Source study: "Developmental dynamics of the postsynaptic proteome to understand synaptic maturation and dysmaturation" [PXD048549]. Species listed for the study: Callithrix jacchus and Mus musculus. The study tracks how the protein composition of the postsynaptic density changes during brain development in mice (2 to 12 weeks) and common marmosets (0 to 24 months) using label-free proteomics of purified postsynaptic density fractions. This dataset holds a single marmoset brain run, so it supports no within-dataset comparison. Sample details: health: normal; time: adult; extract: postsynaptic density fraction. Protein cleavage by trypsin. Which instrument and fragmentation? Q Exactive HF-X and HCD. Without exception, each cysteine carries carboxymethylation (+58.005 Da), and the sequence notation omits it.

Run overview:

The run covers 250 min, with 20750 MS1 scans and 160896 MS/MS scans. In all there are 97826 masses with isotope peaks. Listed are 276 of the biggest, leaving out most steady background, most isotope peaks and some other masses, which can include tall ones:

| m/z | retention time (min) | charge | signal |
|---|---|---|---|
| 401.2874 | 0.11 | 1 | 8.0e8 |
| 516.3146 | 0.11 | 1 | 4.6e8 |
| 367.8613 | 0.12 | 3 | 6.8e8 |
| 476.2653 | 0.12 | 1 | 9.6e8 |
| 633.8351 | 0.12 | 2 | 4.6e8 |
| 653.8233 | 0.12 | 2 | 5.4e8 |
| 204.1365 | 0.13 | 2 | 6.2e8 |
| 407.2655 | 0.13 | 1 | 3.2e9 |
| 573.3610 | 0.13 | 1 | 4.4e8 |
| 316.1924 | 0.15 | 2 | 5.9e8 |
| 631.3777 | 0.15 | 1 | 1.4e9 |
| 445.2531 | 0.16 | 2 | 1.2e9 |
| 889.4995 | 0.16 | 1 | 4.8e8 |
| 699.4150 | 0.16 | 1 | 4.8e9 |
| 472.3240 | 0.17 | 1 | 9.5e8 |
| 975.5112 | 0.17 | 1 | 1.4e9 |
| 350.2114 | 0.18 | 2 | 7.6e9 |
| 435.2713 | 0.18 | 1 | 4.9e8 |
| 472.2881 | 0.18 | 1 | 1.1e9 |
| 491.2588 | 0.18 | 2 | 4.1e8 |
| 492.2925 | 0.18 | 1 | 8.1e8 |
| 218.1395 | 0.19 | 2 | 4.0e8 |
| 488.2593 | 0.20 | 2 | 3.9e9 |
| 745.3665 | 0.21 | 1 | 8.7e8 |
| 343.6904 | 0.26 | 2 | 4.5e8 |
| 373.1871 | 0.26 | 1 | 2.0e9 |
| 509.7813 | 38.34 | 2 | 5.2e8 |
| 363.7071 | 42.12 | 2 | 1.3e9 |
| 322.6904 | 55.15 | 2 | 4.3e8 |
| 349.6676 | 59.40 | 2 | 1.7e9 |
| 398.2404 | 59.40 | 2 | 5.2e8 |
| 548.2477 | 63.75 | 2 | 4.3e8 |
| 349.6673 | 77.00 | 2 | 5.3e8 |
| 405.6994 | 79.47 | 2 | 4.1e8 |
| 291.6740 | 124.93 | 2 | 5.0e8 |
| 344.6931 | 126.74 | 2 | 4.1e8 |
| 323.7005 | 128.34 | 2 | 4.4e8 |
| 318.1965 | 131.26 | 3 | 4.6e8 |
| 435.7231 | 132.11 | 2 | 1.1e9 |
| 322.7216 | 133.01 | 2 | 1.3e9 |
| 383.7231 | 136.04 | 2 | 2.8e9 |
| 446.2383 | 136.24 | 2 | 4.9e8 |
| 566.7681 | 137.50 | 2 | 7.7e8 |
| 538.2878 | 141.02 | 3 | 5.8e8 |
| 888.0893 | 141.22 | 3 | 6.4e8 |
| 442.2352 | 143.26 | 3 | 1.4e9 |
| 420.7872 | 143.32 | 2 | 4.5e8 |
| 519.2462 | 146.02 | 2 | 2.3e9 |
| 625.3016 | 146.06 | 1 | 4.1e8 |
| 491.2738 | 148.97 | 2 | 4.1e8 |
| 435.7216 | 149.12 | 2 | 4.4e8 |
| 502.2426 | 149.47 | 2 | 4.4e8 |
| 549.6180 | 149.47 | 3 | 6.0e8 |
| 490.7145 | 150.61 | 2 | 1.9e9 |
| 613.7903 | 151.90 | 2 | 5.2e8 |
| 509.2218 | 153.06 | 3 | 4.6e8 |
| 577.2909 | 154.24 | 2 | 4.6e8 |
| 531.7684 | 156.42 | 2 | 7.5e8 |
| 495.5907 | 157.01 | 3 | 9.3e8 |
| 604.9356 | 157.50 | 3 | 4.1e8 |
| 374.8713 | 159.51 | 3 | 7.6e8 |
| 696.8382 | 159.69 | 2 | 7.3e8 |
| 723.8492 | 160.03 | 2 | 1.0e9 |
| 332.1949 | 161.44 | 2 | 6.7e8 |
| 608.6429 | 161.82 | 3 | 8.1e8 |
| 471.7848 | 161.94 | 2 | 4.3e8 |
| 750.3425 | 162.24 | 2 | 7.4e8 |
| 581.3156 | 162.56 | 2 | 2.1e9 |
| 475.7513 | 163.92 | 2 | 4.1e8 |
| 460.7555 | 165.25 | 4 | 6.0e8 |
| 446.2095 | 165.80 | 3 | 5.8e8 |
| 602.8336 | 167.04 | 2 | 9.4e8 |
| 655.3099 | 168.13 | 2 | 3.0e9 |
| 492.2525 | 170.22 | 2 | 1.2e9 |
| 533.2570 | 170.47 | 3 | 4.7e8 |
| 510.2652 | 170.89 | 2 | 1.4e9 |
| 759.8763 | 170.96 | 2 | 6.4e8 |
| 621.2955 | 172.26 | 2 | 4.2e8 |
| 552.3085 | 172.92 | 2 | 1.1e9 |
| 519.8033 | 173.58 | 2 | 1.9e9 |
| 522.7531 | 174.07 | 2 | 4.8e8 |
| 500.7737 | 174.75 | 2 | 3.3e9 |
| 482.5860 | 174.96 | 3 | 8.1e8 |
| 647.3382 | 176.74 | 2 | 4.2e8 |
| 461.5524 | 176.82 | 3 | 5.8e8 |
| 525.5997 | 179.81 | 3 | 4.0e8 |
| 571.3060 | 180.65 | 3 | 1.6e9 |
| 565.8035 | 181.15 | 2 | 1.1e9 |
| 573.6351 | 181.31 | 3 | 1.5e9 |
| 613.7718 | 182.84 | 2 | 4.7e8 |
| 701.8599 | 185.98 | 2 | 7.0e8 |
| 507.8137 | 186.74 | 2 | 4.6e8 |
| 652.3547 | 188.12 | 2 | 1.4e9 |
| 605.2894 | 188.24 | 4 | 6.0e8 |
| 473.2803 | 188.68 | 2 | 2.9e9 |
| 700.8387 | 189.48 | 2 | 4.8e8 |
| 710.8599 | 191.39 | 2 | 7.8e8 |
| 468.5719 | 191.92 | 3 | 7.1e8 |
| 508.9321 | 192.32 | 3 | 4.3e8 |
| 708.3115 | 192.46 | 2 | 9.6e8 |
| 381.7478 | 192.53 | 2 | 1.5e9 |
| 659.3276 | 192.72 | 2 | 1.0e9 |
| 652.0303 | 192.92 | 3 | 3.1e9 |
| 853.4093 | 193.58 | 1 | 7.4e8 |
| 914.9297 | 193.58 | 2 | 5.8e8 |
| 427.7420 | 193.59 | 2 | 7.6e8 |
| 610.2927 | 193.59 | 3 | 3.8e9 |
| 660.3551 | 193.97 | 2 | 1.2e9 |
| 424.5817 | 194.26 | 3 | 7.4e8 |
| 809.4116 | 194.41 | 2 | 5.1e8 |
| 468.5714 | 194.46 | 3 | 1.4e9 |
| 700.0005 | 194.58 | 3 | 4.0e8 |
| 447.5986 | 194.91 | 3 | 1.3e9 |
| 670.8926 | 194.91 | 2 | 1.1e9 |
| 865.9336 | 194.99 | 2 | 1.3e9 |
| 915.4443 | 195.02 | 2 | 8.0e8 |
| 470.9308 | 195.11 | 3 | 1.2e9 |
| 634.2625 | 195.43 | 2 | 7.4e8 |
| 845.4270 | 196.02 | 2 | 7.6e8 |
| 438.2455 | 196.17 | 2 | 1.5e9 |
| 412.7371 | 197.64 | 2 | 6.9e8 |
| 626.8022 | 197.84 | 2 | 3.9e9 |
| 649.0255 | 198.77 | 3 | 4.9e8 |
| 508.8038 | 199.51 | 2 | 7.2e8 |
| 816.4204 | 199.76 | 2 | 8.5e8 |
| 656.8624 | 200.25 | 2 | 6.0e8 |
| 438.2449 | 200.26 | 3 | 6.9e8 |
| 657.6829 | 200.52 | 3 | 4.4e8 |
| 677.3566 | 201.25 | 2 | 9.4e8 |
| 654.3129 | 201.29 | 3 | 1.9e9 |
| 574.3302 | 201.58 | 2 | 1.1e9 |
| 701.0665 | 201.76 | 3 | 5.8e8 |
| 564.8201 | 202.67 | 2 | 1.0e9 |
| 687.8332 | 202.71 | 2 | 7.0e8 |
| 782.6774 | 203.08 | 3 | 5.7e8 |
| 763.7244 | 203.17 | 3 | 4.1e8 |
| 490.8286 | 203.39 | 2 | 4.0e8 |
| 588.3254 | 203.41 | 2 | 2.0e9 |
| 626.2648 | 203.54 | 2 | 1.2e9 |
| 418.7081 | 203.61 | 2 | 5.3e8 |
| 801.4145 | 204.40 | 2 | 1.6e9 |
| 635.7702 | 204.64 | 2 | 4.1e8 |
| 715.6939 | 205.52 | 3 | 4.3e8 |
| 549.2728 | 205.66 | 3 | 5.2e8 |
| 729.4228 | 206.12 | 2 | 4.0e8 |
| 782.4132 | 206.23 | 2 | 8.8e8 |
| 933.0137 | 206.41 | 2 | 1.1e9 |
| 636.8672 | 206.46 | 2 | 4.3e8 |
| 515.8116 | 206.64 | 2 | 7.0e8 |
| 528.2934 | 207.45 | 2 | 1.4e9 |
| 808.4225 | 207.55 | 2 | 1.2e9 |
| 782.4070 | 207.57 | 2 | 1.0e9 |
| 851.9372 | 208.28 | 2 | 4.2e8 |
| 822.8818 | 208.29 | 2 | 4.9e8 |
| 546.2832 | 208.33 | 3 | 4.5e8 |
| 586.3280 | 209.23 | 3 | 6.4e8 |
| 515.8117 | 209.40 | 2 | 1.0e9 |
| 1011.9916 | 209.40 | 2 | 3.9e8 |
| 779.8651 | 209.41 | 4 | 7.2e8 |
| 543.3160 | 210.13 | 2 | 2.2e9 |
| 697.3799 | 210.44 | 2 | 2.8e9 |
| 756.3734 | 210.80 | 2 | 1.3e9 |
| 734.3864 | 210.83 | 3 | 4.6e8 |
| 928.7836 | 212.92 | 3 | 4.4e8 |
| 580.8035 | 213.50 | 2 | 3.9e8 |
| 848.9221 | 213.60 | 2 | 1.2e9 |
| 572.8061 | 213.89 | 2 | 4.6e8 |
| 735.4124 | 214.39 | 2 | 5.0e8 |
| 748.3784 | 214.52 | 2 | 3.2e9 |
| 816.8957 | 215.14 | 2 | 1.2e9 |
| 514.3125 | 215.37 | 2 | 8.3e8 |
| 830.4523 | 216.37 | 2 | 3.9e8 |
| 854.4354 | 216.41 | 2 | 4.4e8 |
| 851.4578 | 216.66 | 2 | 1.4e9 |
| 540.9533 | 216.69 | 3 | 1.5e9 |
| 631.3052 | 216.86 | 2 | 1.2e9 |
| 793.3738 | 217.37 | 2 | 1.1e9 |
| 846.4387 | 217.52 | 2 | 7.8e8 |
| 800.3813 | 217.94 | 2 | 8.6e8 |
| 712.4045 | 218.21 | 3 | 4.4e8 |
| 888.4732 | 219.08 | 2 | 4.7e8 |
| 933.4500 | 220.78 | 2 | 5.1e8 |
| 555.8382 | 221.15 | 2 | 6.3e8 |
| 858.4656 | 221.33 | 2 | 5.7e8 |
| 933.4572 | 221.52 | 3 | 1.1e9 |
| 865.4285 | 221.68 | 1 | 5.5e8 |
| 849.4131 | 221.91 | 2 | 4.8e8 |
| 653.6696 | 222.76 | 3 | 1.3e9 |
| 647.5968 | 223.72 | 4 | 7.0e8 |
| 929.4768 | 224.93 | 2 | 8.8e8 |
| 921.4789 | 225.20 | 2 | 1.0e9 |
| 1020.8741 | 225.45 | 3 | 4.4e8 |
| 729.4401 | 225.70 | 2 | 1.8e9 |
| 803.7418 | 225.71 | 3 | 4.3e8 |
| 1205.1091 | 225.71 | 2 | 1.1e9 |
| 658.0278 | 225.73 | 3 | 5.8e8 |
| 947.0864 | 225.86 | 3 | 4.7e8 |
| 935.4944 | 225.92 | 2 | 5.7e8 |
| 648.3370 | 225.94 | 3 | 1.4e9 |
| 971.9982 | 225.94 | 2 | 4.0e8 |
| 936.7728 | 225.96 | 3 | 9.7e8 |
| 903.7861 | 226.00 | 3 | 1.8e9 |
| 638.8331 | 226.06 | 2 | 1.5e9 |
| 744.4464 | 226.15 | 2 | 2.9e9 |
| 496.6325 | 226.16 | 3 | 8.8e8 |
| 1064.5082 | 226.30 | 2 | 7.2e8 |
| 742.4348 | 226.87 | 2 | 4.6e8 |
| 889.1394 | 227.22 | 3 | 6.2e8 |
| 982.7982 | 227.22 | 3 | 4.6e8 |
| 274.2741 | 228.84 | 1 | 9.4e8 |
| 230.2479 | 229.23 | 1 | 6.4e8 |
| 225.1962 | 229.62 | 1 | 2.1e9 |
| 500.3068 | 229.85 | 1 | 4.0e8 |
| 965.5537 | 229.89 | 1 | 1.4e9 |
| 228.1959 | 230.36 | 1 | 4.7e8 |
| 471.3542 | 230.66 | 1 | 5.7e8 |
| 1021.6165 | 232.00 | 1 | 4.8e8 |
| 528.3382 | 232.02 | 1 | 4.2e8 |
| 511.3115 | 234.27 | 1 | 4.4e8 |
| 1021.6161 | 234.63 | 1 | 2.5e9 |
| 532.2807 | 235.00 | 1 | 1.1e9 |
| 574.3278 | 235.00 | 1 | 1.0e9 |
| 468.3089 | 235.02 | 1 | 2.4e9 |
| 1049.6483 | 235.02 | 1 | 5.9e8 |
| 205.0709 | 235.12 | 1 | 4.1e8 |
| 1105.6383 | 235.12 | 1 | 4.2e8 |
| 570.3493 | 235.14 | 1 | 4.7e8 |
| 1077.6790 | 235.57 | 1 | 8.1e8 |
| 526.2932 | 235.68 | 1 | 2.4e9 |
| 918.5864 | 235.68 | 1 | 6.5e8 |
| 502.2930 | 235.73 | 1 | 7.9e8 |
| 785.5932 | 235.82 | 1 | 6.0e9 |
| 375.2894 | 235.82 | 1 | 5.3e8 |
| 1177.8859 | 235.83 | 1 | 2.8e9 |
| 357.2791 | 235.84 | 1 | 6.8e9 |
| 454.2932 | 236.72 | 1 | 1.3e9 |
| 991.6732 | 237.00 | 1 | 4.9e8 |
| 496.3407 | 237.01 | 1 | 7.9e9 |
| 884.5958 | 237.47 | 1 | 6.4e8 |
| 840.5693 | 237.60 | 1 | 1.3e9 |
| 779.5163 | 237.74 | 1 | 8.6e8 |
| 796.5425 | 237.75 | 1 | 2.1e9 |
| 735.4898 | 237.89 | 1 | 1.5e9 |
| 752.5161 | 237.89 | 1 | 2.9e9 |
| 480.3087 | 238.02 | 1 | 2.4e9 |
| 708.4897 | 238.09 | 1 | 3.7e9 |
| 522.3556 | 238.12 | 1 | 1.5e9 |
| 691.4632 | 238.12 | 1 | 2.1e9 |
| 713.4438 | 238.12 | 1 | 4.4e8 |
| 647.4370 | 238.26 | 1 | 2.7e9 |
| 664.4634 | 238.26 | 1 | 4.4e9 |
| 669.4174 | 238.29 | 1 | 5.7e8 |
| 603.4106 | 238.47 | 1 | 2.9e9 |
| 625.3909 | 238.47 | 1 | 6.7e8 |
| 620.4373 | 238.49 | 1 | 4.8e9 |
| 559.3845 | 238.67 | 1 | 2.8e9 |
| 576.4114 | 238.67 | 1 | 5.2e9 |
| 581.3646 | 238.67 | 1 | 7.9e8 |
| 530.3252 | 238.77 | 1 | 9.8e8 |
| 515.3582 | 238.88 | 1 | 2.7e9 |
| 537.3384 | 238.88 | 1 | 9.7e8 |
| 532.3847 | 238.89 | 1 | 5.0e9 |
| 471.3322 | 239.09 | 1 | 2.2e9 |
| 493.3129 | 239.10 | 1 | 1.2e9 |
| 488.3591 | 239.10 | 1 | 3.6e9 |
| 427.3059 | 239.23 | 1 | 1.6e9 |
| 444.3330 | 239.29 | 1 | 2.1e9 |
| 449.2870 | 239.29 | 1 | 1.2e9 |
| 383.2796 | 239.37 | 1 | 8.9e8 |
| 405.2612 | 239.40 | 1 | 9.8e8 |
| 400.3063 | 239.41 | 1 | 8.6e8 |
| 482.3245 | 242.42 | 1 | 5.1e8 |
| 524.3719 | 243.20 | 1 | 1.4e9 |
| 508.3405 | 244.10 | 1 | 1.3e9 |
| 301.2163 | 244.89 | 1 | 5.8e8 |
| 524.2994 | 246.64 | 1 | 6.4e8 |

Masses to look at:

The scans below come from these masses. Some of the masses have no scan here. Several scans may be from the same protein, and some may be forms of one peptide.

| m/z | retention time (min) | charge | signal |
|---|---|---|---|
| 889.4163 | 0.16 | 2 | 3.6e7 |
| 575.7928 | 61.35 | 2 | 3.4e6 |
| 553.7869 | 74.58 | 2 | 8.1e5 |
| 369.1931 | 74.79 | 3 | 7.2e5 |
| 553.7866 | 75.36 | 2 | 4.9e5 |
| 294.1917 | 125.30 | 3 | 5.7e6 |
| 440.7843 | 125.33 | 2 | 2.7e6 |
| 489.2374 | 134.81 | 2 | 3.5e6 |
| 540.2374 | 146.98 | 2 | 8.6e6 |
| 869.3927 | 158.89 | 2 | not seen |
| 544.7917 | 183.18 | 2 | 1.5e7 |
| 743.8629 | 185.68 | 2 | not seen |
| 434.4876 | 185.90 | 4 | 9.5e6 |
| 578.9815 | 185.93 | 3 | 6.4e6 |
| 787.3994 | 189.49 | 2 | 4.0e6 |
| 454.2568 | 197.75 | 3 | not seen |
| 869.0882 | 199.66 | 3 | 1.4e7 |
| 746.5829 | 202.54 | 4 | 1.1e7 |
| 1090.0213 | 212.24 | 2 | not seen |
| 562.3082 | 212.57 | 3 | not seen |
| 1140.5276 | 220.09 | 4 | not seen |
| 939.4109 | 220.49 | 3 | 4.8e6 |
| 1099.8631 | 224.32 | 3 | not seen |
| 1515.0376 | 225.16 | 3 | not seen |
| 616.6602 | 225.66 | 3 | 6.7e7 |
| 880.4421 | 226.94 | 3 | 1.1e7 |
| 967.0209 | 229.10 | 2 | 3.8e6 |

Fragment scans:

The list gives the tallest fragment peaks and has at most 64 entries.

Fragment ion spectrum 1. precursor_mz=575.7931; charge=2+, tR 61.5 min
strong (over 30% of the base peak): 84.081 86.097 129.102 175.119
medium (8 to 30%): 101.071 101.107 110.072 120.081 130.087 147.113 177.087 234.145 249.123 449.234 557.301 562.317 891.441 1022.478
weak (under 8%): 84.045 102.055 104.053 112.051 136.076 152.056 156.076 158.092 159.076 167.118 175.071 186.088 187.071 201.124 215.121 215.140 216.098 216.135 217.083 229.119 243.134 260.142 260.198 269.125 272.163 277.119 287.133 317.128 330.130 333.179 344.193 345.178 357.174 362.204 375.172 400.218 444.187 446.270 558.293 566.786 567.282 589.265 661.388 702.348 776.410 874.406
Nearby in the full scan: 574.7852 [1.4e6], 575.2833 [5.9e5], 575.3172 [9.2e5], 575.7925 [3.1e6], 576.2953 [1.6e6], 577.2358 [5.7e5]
Fragment assignments:
ion	m/z
y1	147.113
y2	234.145
y3	362.204
y4	449.234
y5	562.317
y6	661.388
y7	776.410
y8	891.441
y9	1022.478
b2	260.142
b3	375.172
b5	589.265
b6	702.348
y1-H2O	129.102
y1-NH3	130.087
y2-H2O	216.135
y3-H2O	344.193
y3-NH3	345.178
y8-NH3	874.406
a1	101.107
precursor-H2O 2+	566.786
precursor-NH3 2+	567.282
int. DDV	330.130
Q-NH3 immonium	84.045
K-NH3 immonium	84.081
L/I immonium	86.097
Q immonium	101.071
M immonium	104.053
Sequence: KMDDVLSQSK
Match confidence: 99%
Source protein: DmX-like protein 2 isoform 1 (DMXL2, U3FV43)

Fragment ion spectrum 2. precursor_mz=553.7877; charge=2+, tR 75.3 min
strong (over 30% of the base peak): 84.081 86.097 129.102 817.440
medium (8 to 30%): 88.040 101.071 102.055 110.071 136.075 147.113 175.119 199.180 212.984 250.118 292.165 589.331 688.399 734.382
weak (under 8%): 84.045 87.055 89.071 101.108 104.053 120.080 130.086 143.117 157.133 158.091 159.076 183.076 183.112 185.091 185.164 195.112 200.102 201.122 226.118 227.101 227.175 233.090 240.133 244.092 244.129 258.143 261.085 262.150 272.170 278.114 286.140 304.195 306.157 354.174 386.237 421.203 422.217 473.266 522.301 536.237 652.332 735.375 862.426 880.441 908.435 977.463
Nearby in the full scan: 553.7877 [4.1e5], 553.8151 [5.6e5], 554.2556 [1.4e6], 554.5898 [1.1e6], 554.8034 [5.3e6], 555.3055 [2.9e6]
Fragment assignments:
ion	m/z
y1	175.119
y2	262.150
y4	522.301
y6	734.382
y7	862.426
y8	977.463
b2	244.129
y1-NH3	158.091
b2-H2O	226.118
b2-NH3	227.101
b3-H2O	354.174
a1	101.108
Q-NH3 immonium	84.045
K-NH3 immonium	84.081
L/I immonium	86.097
D immonium	88.040
Q immonium	101.071
F immonium	120.080
Sequence: KDQPDFISR as its M+1 isotope
Match confidence: 99%
Source protein: DmX-like protein 2 isoform 1 (DMXL2, U3FV43)

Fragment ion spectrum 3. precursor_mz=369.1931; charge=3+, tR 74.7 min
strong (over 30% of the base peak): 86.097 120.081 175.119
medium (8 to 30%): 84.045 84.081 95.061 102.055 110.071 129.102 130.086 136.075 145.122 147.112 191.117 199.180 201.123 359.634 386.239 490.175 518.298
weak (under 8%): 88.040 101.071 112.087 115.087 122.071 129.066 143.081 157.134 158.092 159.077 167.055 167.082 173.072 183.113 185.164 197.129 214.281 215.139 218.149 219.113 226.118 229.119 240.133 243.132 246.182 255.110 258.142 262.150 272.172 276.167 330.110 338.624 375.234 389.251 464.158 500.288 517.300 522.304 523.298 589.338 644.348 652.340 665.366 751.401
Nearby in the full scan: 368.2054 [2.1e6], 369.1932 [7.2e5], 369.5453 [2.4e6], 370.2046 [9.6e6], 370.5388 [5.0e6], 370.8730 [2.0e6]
Fragment assignments:
ion	m/z
y1	175.119
y2	262.150
y3	375.234
y4	522.304
y1-NH3	158.092
b2-H2O	226.118
Q-NH3 immonium	84.045
K-NH3 immonium	84.081
L/I immonium	86.097
D immonium	88.040
Q immonium	101.071
R-NH3 immonium	112.087
F immonium	120.081
Sequence: KDQPDFISR
Match confidence: 99%
Source protein: DmX-like protein 2 isoform 1 (DMXL2, U3FV43)

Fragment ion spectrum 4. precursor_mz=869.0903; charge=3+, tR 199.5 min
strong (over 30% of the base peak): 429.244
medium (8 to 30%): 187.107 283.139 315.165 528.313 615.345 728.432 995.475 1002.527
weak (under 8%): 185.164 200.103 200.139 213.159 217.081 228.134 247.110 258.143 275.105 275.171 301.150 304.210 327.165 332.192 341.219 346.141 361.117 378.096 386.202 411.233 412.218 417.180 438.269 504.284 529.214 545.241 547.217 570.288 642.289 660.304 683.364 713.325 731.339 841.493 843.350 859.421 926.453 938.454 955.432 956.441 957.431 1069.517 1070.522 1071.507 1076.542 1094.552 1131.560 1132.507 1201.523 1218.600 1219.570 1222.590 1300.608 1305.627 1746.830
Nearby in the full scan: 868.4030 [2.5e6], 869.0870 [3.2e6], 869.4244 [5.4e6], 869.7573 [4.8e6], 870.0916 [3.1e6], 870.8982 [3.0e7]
Fragment assignments:
ion	m/z
y2	275.171
y3	332.192
y4	429.244
y5	528.313
y6	615.345
y7	728.432
y9	1002.527
y10	1131.560
y11	1218.600
y12	1305.627
y17	1746.830
b2	187.107
b3	315.165
b4	386.202
b5	547.217
b6	660.304
b7	731.339
b13	1300.608
y2-NH3	258.143
y4-H2O	411.233
y4-NH3	412.218
b6-H2O	642.289
b7-H2O	713.325
int. QA	200.103
int. AK	200.139
int. SE	217.081
int. VQ	228.134
int. CL-CO	247.110
int. CL	275.105
int. PGQ	283.139
int. ACL	346.141
int. QAC	361.117
int. SEC	378.096
int. ACLA	417.180
Sequence: SVQACLAKPSEGASSECLLSVPGQK
Match confidence: 99%
Source protein: DmX-like protein 2 isoform 1 (DMXL2, U3FV43)

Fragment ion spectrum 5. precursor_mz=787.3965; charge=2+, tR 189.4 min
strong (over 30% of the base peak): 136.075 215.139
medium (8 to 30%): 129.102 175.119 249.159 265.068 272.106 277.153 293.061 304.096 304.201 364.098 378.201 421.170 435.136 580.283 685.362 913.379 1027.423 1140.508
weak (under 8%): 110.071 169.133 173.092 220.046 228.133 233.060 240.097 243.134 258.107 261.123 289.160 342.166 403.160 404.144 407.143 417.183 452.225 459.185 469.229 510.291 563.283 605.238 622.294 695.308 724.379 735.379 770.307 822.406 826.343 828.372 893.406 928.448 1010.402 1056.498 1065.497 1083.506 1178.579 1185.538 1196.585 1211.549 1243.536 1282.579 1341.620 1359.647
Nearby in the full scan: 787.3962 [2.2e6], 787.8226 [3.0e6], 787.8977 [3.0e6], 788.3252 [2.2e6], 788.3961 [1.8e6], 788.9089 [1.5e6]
Fragment assignments:
ion	m/z
y2	215.139
y3	378.201
b2	173.092
b7	622.294
b8	735.379
b9	822.406
b12	1083.506
b13	1196.585
b14	1359.647
b12-H2O	1065.497
b13-H2O	1178.579
H immonium	110.071
Y immonium	136.075
Sequence: ATPSAGHLSSSSIYPV
Match confidence: 90%
Source protein: DmX-like protein 2 isoform 1 (DMXL2, U3FV43)

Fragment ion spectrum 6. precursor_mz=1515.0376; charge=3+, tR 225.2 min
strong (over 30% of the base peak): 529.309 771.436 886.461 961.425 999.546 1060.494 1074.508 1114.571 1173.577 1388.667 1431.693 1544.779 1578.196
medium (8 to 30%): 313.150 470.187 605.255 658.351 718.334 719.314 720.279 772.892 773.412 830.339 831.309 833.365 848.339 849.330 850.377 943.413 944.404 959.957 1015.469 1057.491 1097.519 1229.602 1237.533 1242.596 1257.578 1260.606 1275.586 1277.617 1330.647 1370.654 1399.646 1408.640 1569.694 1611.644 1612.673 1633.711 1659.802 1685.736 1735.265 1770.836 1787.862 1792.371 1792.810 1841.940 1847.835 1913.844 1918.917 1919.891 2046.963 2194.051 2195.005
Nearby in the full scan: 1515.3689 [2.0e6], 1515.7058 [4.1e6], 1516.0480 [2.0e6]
Fragment assignments:
ion	m/z
y4	529.309
y5	658.351
y6	771.436
y7	886.461
y8	999.546
y9	1114.571
y10	1229.602
y11	1330.647
y12	1431.693
y13	1544.779
y13 2+	772.892
y14	1659.802
y15	1787.862
y16	1918.917
y16 2+	959.957
y17	2046.963
y18 2+	1097.519
b6	718.334
b7	833.365
b8	961.425
b9	1074.508
b10	1173.577
b11	1260.606
b12	1388.667
y15-NH3	1770.836
y17-NH3 2+	1015.469
y26-NH3 2+	1569.694
b8-H2O	943.413
b8-NH3	944.404
b9-NH3	1057.491
b11-H2O	1242.596
b12-H2O	1370.654
int. PQS	313.150
int. QPED	470.187
int. PQSYE	605.255
int. PQSYED	720.279
Sequence: IPQSYEDQIVSQPEDQYSELFQMQDITTDDIDLEPEKR
Match confidence: 99%
Source protein: DmX-like protein 2 isoform 1 (DMXL2, U3FV43)

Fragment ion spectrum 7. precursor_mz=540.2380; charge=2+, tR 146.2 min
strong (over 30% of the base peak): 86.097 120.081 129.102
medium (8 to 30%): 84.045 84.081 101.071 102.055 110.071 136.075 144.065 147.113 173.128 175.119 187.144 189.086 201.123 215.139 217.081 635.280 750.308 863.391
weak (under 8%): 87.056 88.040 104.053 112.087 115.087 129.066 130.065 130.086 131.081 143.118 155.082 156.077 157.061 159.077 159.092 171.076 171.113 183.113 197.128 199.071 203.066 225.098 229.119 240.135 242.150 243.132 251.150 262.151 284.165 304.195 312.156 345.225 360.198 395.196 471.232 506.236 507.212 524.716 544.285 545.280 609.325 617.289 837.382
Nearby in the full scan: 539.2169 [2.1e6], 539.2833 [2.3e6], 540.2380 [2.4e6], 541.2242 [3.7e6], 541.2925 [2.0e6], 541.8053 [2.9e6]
Fragment assignments:
ion	m/z
y1	175.119
y3	345.225
y4	506.236
y5	635.280
y6	750.308
y7	863.391
b2	217.081
b2-H2O	199.071
b3-H2O	312.156
a1	88.040
a2	189.086
E-H2O immonium	84.045
L/I immonium	86.097
E immonium	102.055
R-NH3 immonium	112.087
Sequence: DTLDECGLR
Match confidence: 99%
Source protein: DmX-like protein 2 isoform 1 (DMXL2, U3FV43)

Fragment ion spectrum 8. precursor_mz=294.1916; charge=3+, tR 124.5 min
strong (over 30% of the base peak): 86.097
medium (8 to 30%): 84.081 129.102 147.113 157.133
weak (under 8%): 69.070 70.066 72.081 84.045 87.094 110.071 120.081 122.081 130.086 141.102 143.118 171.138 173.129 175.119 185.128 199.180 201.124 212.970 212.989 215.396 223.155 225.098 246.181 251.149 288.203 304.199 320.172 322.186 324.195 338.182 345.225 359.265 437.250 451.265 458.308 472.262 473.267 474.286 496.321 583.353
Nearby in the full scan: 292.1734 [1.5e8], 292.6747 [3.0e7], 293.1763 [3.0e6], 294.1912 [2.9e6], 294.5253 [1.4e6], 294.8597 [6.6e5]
Fragment assignments:
ion	m/z
y1	147.113
y2	246.181
y3	359.265
y4	496.321
y5	583.353
b2	185.128
y1-H2O	129.102
y1-NH3	130.086
a2	157.133
int. LS-CO	173.129
int. LS	201.124
int. HL-CO	223.155
int. SH	225.098
int. HL	251.149
int. LSH-H2O	320.172
int. LSH	338.182
int. SHLV	437.250
int. ILSH	451.265
V immonium	72.081
K-NH3 immonium	84.081
L/I immonium	86.097
H immonium	110.071
Sequence: AILSHLVK
Match confidence: 99%
Source protein: DmX-like protein 2 isoform 1 (DMXL2, U3FV43) (or a close relative)

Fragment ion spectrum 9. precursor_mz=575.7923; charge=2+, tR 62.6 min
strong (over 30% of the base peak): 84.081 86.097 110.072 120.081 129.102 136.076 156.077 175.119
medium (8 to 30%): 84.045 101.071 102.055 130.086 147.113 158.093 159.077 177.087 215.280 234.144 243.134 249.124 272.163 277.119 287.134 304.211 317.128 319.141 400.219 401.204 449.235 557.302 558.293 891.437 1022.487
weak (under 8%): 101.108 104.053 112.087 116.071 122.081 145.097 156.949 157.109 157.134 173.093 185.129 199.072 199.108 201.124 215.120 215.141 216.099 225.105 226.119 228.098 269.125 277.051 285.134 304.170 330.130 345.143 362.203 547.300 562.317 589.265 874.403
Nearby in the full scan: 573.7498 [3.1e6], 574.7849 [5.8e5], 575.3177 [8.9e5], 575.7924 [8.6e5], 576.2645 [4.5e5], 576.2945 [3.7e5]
Same precursor as scan 1. The peaks in common include scan 1's b5, y1, y2, y3, y4, y5, y8 and y9.
Fragment assignments:
ion	m/z
y1	147.113
y2	234.144
y3	362.203
y4	449.235
y5	562.317
y8	891.437
y9	1022.487
b5	589.265
y1-H2O	129.102
y1-NH3	130.086
y8-NH3	874.403
a1	101.108
Q-NH3 immonium	84.045
K-NH3 immonium	84.081
L/I immonium	86.097
Q immonium	101.071
M immonium	104.053
Sequence: KMDDVLSQSK
Match confidence: 99%
Source protein: DmX-like protein 2 isoform 1 (DMXL2, U3FV43)

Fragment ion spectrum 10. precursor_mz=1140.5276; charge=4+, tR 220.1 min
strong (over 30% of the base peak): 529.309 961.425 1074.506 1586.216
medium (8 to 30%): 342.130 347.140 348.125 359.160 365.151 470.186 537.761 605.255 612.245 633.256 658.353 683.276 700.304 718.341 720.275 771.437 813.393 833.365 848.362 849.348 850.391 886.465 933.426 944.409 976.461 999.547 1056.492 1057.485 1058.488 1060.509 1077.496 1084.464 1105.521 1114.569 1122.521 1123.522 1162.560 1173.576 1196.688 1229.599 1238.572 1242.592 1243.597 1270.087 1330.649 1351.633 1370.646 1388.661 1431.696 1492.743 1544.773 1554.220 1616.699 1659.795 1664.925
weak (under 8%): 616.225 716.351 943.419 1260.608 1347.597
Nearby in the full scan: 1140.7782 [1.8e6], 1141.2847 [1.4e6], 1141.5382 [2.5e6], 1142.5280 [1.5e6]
Relative to scan 6, this peptide measures about 15.99 Da heavier. Recurring here: that scan's y7, y8, y9, y10, y11, y12, y13 and y14. Shifted by that mass, divided by the ion's charge: scan 6's y18 2+ to 1105.521.
Fragment assignments:
ion	m/z
y4	529.309
y5	658.353
y6	771.437
y7	886.465
y8	999.547
y9	1114.569
y10	1229.599
y11	1330.649
y12	1431.696
y12 2+	716.351
y13	1544.773
y14	1659.795
y18 2+	1105.521
y21 2+	1270.087
y22 2+	1351.633
y26 2+	1586.216
b6	718.341
b7	833.365
b8	961.425
b9	1074.506
b10	1173.576
b11	1260.608
b12	1388.661
y26-CH4SO 2+	1554.220
b8-H2O	943.419
b8-NH3	944.409
b9-H2O	1056.492
b9-NH3	1057.485
b11-H2O	1242.592
b11-NH3	1243.597
b12-H2O	1370.646
a8	933.426
int. PED	342.130
int. QPED	470.186
int. PQSYE	605.255
Sequence: IPQSYEDQIVSQPEDQYSELFQM[Oxidation]QDITTDDIDLEPEKR
Match confidence: 98%
Source protein: DmX-like protein 2 isoform 1 (DMXL2, U3FV43)

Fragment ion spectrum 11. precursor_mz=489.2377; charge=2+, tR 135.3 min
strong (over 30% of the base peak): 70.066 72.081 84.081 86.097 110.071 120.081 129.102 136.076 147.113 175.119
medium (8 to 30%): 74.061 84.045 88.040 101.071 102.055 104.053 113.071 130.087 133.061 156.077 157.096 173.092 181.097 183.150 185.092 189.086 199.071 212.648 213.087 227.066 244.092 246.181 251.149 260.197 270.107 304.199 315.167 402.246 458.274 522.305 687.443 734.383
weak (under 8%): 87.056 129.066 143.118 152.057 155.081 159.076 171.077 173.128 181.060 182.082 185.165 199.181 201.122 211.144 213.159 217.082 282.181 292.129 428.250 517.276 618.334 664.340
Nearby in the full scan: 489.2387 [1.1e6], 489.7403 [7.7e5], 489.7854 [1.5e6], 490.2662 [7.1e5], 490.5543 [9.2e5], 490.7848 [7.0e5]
Fragment assignments:
ion	m/z
y1	175.119
y4	522.305
y6	734.383
b2	244.092
b2-NH3	227.066
a1	88.040
P immonium	70.066
Q-NH3 immonium	84.045
L/I immonium	86.097
Q immonium	101.071
F immonium	120.081
Sequence: DQPDFISR
Match confidence: 85%
Other contenders: none of these [15%]
Source protein: DmX-like protein 2 isoform 1 (DMXL2, U3FV43)

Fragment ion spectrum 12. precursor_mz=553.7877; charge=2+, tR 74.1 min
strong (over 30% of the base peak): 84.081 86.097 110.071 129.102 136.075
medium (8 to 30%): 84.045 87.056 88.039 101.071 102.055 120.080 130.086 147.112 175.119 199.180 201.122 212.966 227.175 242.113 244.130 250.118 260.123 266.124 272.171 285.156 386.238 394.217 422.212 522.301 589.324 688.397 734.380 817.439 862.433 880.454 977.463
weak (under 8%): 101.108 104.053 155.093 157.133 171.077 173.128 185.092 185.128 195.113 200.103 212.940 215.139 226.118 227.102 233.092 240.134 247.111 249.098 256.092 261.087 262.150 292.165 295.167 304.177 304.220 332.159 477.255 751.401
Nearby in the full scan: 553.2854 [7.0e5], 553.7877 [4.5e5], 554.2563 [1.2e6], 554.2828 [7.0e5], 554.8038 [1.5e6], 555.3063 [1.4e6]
Fragment assignments:
ion	m/z
y1	175.119
y2	262.150
y4	522.301
y6	734.380
y7	862.433
y8	977.463
b2	244.130
b2-H2O	226.118
b2-NH3	227.102
a1	101.108
Q-NH3 immonium	84.045
K-NH3 immonium	84.081
L/I immonium	86.097
D immonium	88.039
Q immonium	101.071
F immonium	120.080
Sequence: KDQPDFISR as its M+1 isotope
Match confidence: 90%
Source protein: DmX-like protein 2 isoform 1 (DMXL2, U3FV43)

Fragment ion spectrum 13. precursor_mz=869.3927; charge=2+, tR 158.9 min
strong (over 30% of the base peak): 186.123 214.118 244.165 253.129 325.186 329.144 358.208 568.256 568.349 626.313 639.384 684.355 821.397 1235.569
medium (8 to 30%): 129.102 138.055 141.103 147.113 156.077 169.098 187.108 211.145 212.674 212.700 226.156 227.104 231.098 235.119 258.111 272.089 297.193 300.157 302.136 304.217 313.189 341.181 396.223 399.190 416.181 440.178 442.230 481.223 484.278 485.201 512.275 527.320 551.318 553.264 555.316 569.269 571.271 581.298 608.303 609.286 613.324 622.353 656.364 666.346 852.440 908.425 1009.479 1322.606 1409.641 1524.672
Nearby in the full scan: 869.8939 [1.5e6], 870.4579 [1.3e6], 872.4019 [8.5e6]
Fragment assignments:
ion	m/z
y1	156.077
y2	253.129
y4	481.223
y5	568.256
y8	821.397
y9	908.425
y10	1009.479
y12	1235.569
y13	1322.606
y14	1409.641
y15	1524.672
b2	214.118
b3	329.144
b4	416.181
y2-H2O	235.119
y12-H2O 2+	609.286
b5-H2O	485.201
a2	186.123
int. VDS	302.136
int. SPGV	341.181
Sequence: NVDSSPETSPGVSPMPH
Match confidence: 99%
Source protein: DmX-like protein 2 isoform 1 (DMXL2, U3FV43)

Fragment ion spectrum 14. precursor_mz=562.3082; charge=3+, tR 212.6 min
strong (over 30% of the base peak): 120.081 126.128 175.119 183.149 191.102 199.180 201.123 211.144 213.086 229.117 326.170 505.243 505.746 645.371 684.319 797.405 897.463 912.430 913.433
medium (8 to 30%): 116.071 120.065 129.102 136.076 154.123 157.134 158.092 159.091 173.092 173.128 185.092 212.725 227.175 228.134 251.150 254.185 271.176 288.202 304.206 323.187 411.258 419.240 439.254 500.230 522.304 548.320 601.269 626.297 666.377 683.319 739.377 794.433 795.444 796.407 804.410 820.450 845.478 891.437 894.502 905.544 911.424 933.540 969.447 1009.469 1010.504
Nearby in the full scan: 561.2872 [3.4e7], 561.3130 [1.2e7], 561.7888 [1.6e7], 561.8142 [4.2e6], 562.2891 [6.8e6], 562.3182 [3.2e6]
Fragment assignments:
ion	m/z
y1	175.119
y4	548.320
y5	645.371
y5 2+	323.187
y7	845.478
b2	251.150
b5	626.297
b6	739.377
y1-NH3	158.092
Y immonium	136.076
Sequence: LHTCLLTSLPPLYR
Match confidence: 98%
Source protein: DmX-like protein 2 isoform 1 (DMXL2, U3FV43)

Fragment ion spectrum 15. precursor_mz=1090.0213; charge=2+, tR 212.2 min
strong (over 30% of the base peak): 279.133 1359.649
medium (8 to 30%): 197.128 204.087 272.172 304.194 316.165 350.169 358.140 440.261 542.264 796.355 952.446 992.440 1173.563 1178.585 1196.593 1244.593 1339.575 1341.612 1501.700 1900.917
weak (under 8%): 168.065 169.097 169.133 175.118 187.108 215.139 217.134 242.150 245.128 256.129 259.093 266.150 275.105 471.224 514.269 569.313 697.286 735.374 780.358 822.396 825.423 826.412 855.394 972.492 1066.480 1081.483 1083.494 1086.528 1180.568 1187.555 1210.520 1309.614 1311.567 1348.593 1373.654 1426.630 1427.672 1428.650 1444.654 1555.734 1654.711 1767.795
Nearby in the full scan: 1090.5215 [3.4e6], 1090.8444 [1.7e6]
Against scan 5, this peptide measures about 605.25 Da heavier. Shared peaks include scan 5's b8, b9, b12, b13 and b14.
Fragment assignments:
ion	m/z
y2	279.133
y3	350.169
y13	1444.654
b8	735.374
b9	822.396
b12	1083.494
b12 2+	542.264
b13	1196.593
b14	1359.649
b19	1900.917
y13-H2O	1426.630
b13-H2O	1178.585
a3	242.150
int. PSA	256.129
int. PVC	358.140
int. PVCL	471.224
Sequence: ATPSAGHLSSSSIYPVCLAPY
Match confidence: 90%
Source protein: DmX-like protein 2 isoform 1 (DMXL2, U3FV43)

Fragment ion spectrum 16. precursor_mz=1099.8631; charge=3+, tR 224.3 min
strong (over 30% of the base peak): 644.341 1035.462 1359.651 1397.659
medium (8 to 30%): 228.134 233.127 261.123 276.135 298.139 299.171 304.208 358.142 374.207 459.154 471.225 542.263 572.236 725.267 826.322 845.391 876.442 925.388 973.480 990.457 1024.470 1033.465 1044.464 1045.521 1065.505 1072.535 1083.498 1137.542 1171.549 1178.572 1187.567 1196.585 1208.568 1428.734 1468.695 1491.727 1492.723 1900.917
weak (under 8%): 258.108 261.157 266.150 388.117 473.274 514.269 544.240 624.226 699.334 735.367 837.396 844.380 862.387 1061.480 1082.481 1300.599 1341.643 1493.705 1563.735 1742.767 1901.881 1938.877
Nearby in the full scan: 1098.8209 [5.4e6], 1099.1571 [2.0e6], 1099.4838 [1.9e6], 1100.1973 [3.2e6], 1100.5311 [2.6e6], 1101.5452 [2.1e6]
Against scan 15, this peptide measures about 1118.54 Da heavier. Shared peaks include scan 15's b8, b12, b12 2+, b13, b14 and b19. Shifted by that mass: that scan's y2 to 1397.659 (y12 here), y3 to 1468.695 (y13 here).
Fragment assignments:
ion	m/z
y2	261.157
y5	624.226
y6	725.267
y7	826.322
y8	925.388
y9	1024.470
y10	1137.542
y11	1300.599
y12	1397.659
y12 2+	699.334
y13	1468.695
y15	1742.767
b8	735.367
b12	1083.498
b12 2+	542.263
b13	1196.585
b14	1359.651
b19	1900.917
b12-H2O	1065.505
b13-H2O	1178.572
b14-H2O	1341.643
int. YP-CO	233.127
int. YP	261.123
int. PVC	358.142
int. IYP	374.207
int. PVCL	471.225
int. IYPV	473.274
Sequence: ATPSAGHLSSSSIYPVCLAPYLVVTTCSDNK
Match confidence: 99%
Source protein: DmX-like protein 2 isoform 1 (DMXL2, U3FV43)

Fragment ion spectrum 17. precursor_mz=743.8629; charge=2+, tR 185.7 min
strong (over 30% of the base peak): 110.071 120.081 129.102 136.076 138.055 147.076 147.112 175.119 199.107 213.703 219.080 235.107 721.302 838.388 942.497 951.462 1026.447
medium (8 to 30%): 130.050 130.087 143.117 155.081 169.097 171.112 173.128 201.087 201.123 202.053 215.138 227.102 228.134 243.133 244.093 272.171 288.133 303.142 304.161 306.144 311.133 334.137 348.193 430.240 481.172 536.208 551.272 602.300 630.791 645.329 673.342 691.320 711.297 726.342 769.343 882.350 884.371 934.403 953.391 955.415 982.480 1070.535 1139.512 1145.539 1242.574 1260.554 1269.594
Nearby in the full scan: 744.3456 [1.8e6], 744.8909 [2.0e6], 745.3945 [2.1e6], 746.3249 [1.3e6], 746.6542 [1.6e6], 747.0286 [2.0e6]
Fragment assignments:
ion	m/z
y1	175.119
y6	769.343
y7	884.371
y8	955.415
y9	1026.447
y10	1139.512
b2	235.107
b3	348.193
Y immonium	136.076
Sequence: YALLAADQDTSYR
Match confidence: 99%
Source protein: DmX-like protein 2 isoform 1 (DMXL2, U3FV43)

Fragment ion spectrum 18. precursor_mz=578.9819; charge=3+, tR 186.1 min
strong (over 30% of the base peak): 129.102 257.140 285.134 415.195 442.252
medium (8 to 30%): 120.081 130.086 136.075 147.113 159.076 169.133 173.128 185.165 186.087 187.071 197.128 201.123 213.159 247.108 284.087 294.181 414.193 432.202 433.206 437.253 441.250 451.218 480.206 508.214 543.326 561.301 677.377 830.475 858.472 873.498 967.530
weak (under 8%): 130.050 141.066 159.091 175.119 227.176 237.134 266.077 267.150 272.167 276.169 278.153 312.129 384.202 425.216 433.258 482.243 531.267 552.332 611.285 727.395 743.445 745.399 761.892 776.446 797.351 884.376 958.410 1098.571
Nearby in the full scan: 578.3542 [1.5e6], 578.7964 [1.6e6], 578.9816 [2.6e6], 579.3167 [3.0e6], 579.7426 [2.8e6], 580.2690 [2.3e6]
Fragment assignments:
ion	m/z
y1	175.119
y2	276.169
y5	543.326
y5 2+	272.167
y7	743.445
y8	830.475
y9	967.530
y10	1098.571
y14 2+	761.892
b2	213.159
b10-H2O 2+	531.267
a2	185.165
Sequence: VLSSHLMHSSLPGLTR
Match confidence: 90%
Source protein: DmX-like protein 2 isoform 1 (DMXL2, U3FV43)

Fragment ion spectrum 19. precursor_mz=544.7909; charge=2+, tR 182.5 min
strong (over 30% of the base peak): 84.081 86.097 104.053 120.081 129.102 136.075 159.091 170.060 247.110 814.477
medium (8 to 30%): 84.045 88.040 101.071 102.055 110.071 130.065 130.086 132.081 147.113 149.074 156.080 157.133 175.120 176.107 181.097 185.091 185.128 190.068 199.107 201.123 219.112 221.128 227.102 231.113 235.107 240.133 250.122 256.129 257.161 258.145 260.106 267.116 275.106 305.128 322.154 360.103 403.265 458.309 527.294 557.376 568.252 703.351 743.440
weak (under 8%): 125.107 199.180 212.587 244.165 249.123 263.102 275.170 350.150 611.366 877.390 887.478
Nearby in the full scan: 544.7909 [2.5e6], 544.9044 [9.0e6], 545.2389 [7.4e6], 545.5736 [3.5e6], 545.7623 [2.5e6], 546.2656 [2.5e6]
Fragment assignments:
ion	m/z
y1	175.120
y4	458.309
y5	557.376
y7	743.440
y8	814.477
b2	275.106
y2-NH3	257.161
a2	247.110
E-H2O immonium	84.045
L/I immonium	86.097
E immonium	102.055
Sequence: CIAGEVAIVR
Match confidence: 99%
Source protein: DmX-like protein 2 isoform 1 (DMXL2, U3FV43)

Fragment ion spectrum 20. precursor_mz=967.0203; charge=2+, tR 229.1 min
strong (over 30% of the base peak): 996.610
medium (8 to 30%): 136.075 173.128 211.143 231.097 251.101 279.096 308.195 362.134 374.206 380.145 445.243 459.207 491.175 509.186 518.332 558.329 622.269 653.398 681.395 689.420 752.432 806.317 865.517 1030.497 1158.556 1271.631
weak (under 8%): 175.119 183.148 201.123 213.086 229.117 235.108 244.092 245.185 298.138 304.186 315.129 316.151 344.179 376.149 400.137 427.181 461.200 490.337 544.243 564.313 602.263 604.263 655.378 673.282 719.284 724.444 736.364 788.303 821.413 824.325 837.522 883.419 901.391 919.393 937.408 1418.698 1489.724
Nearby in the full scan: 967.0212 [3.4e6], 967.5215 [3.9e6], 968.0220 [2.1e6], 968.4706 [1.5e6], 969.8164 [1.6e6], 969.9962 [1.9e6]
Fragment assignments:
ion	m/z
y2	245.185
y6	689.420
y9	996.610
b2	279.096
b3	380.145
b4	509.186
b5	622.269
b7	824.325
b8	937.408
b3-H2O	362.134
b4-H2O	491.175
b5-H2O	604.263
b6-H2O	719.284
b7-H2O	806.317
b8-H2O	919.393
a2	251.101
int. SI-CO	173.128
int. IP-CO	183.148
int. SI	201.123
int. IP	211.143
int. TE-H2O	213.086
int. ID	229.117
int. TE	231.097
int. YA	235.108
int. IDS-H2O	298.138
int. IPP	308.195
int. IDS	316.151
int. TEI	344.179
int. PLY	374.206
int. PLYA	445.243
int. TEID	459.207
int. PPLPL	518.332
int. PLYAL	558.329
int. PLPLYA	655.378
int. PPLPLY	681.395
Y immonium	136.075
Sequence: DYTEIDSIPPLPLYALL
Match confidence: 99%
Source protein: DmX-like protein 2 isoform 1 (DMXL2, U3FV43)

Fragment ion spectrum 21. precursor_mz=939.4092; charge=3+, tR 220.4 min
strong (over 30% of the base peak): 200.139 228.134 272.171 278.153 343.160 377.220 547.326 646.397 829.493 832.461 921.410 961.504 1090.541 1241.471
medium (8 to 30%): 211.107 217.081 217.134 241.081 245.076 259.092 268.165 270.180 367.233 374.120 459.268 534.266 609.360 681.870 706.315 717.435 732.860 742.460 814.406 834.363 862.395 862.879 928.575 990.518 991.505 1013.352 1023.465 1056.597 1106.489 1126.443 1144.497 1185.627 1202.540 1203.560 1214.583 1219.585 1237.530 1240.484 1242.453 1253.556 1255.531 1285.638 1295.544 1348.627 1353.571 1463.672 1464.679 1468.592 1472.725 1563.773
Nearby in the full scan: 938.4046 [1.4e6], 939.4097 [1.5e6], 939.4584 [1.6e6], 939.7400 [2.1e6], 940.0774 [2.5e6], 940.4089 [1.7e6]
Fragment assignments:
ion	m/z
y2	278.153
y3	377.220
y5	547.326
y6	646.397
y7	717.435
y8	832.461
y9	961.504
y10	1090.541
y11	1219.585
y12	1348.627
y21 2+	1144.497
y22 2+	1237.530
b2	228.134
b3	343.160
b11	1240.484
b12	1353.571
b13	1468.592
b2-NH3	211.107
b20-H2O 2+	1126.443
a2	200.139
int. ED-CO	217.081
int. EE-H2O	241.081
int. ED	245.076
int. EE	259.092
int. VGL	270.180
int. DEE	374.120
Sequence: NLDWGEDHDSALDEEEEDAVGLVMK
Match confidence: 99%
Source protein: DmX-like protein 2 isoform 1 (DMXL2, U3FV43)

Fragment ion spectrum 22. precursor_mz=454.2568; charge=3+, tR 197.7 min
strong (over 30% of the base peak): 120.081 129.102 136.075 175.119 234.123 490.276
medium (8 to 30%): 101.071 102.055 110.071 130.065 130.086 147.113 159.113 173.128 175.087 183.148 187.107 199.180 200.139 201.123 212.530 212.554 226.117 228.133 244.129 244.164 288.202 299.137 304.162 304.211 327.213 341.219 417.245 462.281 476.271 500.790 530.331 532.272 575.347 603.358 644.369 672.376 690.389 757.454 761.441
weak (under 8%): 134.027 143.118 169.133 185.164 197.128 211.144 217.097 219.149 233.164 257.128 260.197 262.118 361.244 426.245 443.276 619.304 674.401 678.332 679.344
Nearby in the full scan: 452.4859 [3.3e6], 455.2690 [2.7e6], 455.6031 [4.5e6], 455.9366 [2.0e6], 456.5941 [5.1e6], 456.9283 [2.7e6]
Fragment assignments:
ion	m/z
y1	175.119
y2	304.162
y3	417.245
y4	530.331
y5	644.369
y6	757.454
y7 2+	443.276
y8 2+	500.790
b2	262.118
a2	234.123
int. INL	341.219
E immonium	102.055
F immonium	120.081
Sequence: NFVDKINLIER
Match confidence: 99%
Source protein: DmX-like protein 2 isoform 1 (DMXL2, U3FV43)

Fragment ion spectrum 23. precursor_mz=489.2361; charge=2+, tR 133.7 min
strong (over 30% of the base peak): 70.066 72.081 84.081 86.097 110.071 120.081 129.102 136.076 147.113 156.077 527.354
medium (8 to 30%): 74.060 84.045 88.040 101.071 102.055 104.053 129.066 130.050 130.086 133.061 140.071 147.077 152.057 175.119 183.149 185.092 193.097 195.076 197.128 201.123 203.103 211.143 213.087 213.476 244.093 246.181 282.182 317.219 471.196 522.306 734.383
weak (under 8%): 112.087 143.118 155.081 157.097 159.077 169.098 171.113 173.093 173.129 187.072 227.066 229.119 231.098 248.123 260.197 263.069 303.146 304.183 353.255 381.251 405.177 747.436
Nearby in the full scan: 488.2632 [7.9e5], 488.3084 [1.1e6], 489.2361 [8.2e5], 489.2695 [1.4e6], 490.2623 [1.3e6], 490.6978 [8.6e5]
Same precursor as scan 11, but 2 min earlier. Recurring here: that scan's b2, y1, y4 and y6.
Fragment assignments:
ion	m/z
y1	175.119
y4	522.306
y6	734.383
b2	244.093
b2-NH3	227.066
a1	88.040
P immonium	70.066
Q-NH3 immonium	84.045
L/I immonium	86.097
Q immonium	101.071
R-NH3 immonium	112.087
F immonium	120.081
Sequence: DQPDFISR
Match confidence: 55%
Other contenders: none of these [45%]
Source protein: DmX-like protein 2 isoform 1 (DMXL2, U3FV43), if the peptide is right

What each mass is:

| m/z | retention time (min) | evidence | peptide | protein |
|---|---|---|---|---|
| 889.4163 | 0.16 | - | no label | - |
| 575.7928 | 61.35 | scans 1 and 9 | KMDDVLSQSK | DMXL2 |
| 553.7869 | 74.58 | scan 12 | KDQPDFISR as its M+1 isotope | DMXL2 |
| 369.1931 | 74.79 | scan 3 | KDQPDFISR | DMXL2 |
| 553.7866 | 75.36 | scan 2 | KDQPDFISR as its M+1 isotope | DMXL2 |
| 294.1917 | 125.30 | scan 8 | AILSHLVK | DMXL2 (or a close relative) |
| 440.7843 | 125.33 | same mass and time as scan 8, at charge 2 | AILSHLVK | DMXL2 (or a close relative) |
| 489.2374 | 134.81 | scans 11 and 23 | DQPDFISR | DMXL2 |
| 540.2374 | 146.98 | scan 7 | DTLDECGLR | DMXL2 |
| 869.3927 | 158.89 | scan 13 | NVDSSPETSPGVSPMPH | DMXL2 |
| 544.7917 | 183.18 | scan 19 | CIAGEVAIVR | DMXL2 |
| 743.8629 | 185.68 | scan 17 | YALLAADQDTSYR | DMXL2 |
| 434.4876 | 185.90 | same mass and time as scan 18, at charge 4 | VLSSHLMHSSLPGLTR | DMXL2 |
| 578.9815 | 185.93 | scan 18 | VLSSHLMHSSLPGLTR | DMXL2 |
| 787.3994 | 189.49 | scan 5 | ATPSAGHLSSSSIYPV | DMXL2 |
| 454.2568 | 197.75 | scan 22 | NFVDKINLIER | DMXL2 |
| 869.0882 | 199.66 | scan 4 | SVQACLAKPSEGASSECLLSVPGQK | DMXL2 |
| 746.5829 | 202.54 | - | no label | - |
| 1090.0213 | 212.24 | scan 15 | ATPSAGHLSSSSIYPVCLAPY | DMXL2 |
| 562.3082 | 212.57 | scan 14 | LHTCLLTSLPPLYR | DMXL2 |
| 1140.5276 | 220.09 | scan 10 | IPQSYEDQIVSQPEDQYSELFQM[Oxidation]QDITTDDIDLEPEKR | DMXL2 |
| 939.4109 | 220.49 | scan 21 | NLDWGEDHDSALDEEEEDAVGLVMK | DMXL2 |
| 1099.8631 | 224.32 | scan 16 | ATPSAGHLSSSSIYPVCLAPYLVVTTCSDNK | DMXL2 |
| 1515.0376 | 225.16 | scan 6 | IPQSYEDQIVSQPEDQYSELFQMQDITTDDIDLEPEKR | DMXL2 |
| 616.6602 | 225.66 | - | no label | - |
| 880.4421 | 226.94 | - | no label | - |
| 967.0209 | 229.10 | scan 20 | DYTEIDSIPPLPLYALL | DMXL2 |

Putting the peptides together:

- Scans 1, 2, 3, 4, 5, 6, 7, 8, 9, 10, 11, 12, 13, 14, 15, 16, 17, 18, 19, 20, 21 and 22: 18 peptides of DmX-like protein 2 isoform 1 (DMXL2, U3FV43). These scans cover residues 916-957, 993-1023, 1366-1383, 1419-1444, 1452-1489, 1513-1528, 1560-1568, 1575-1588, 1872-1882, 1921-1939 and 1975-1999 of its 3037 residues. 1 of the peptides could also come from a close relative. Scan 23 may belong here too.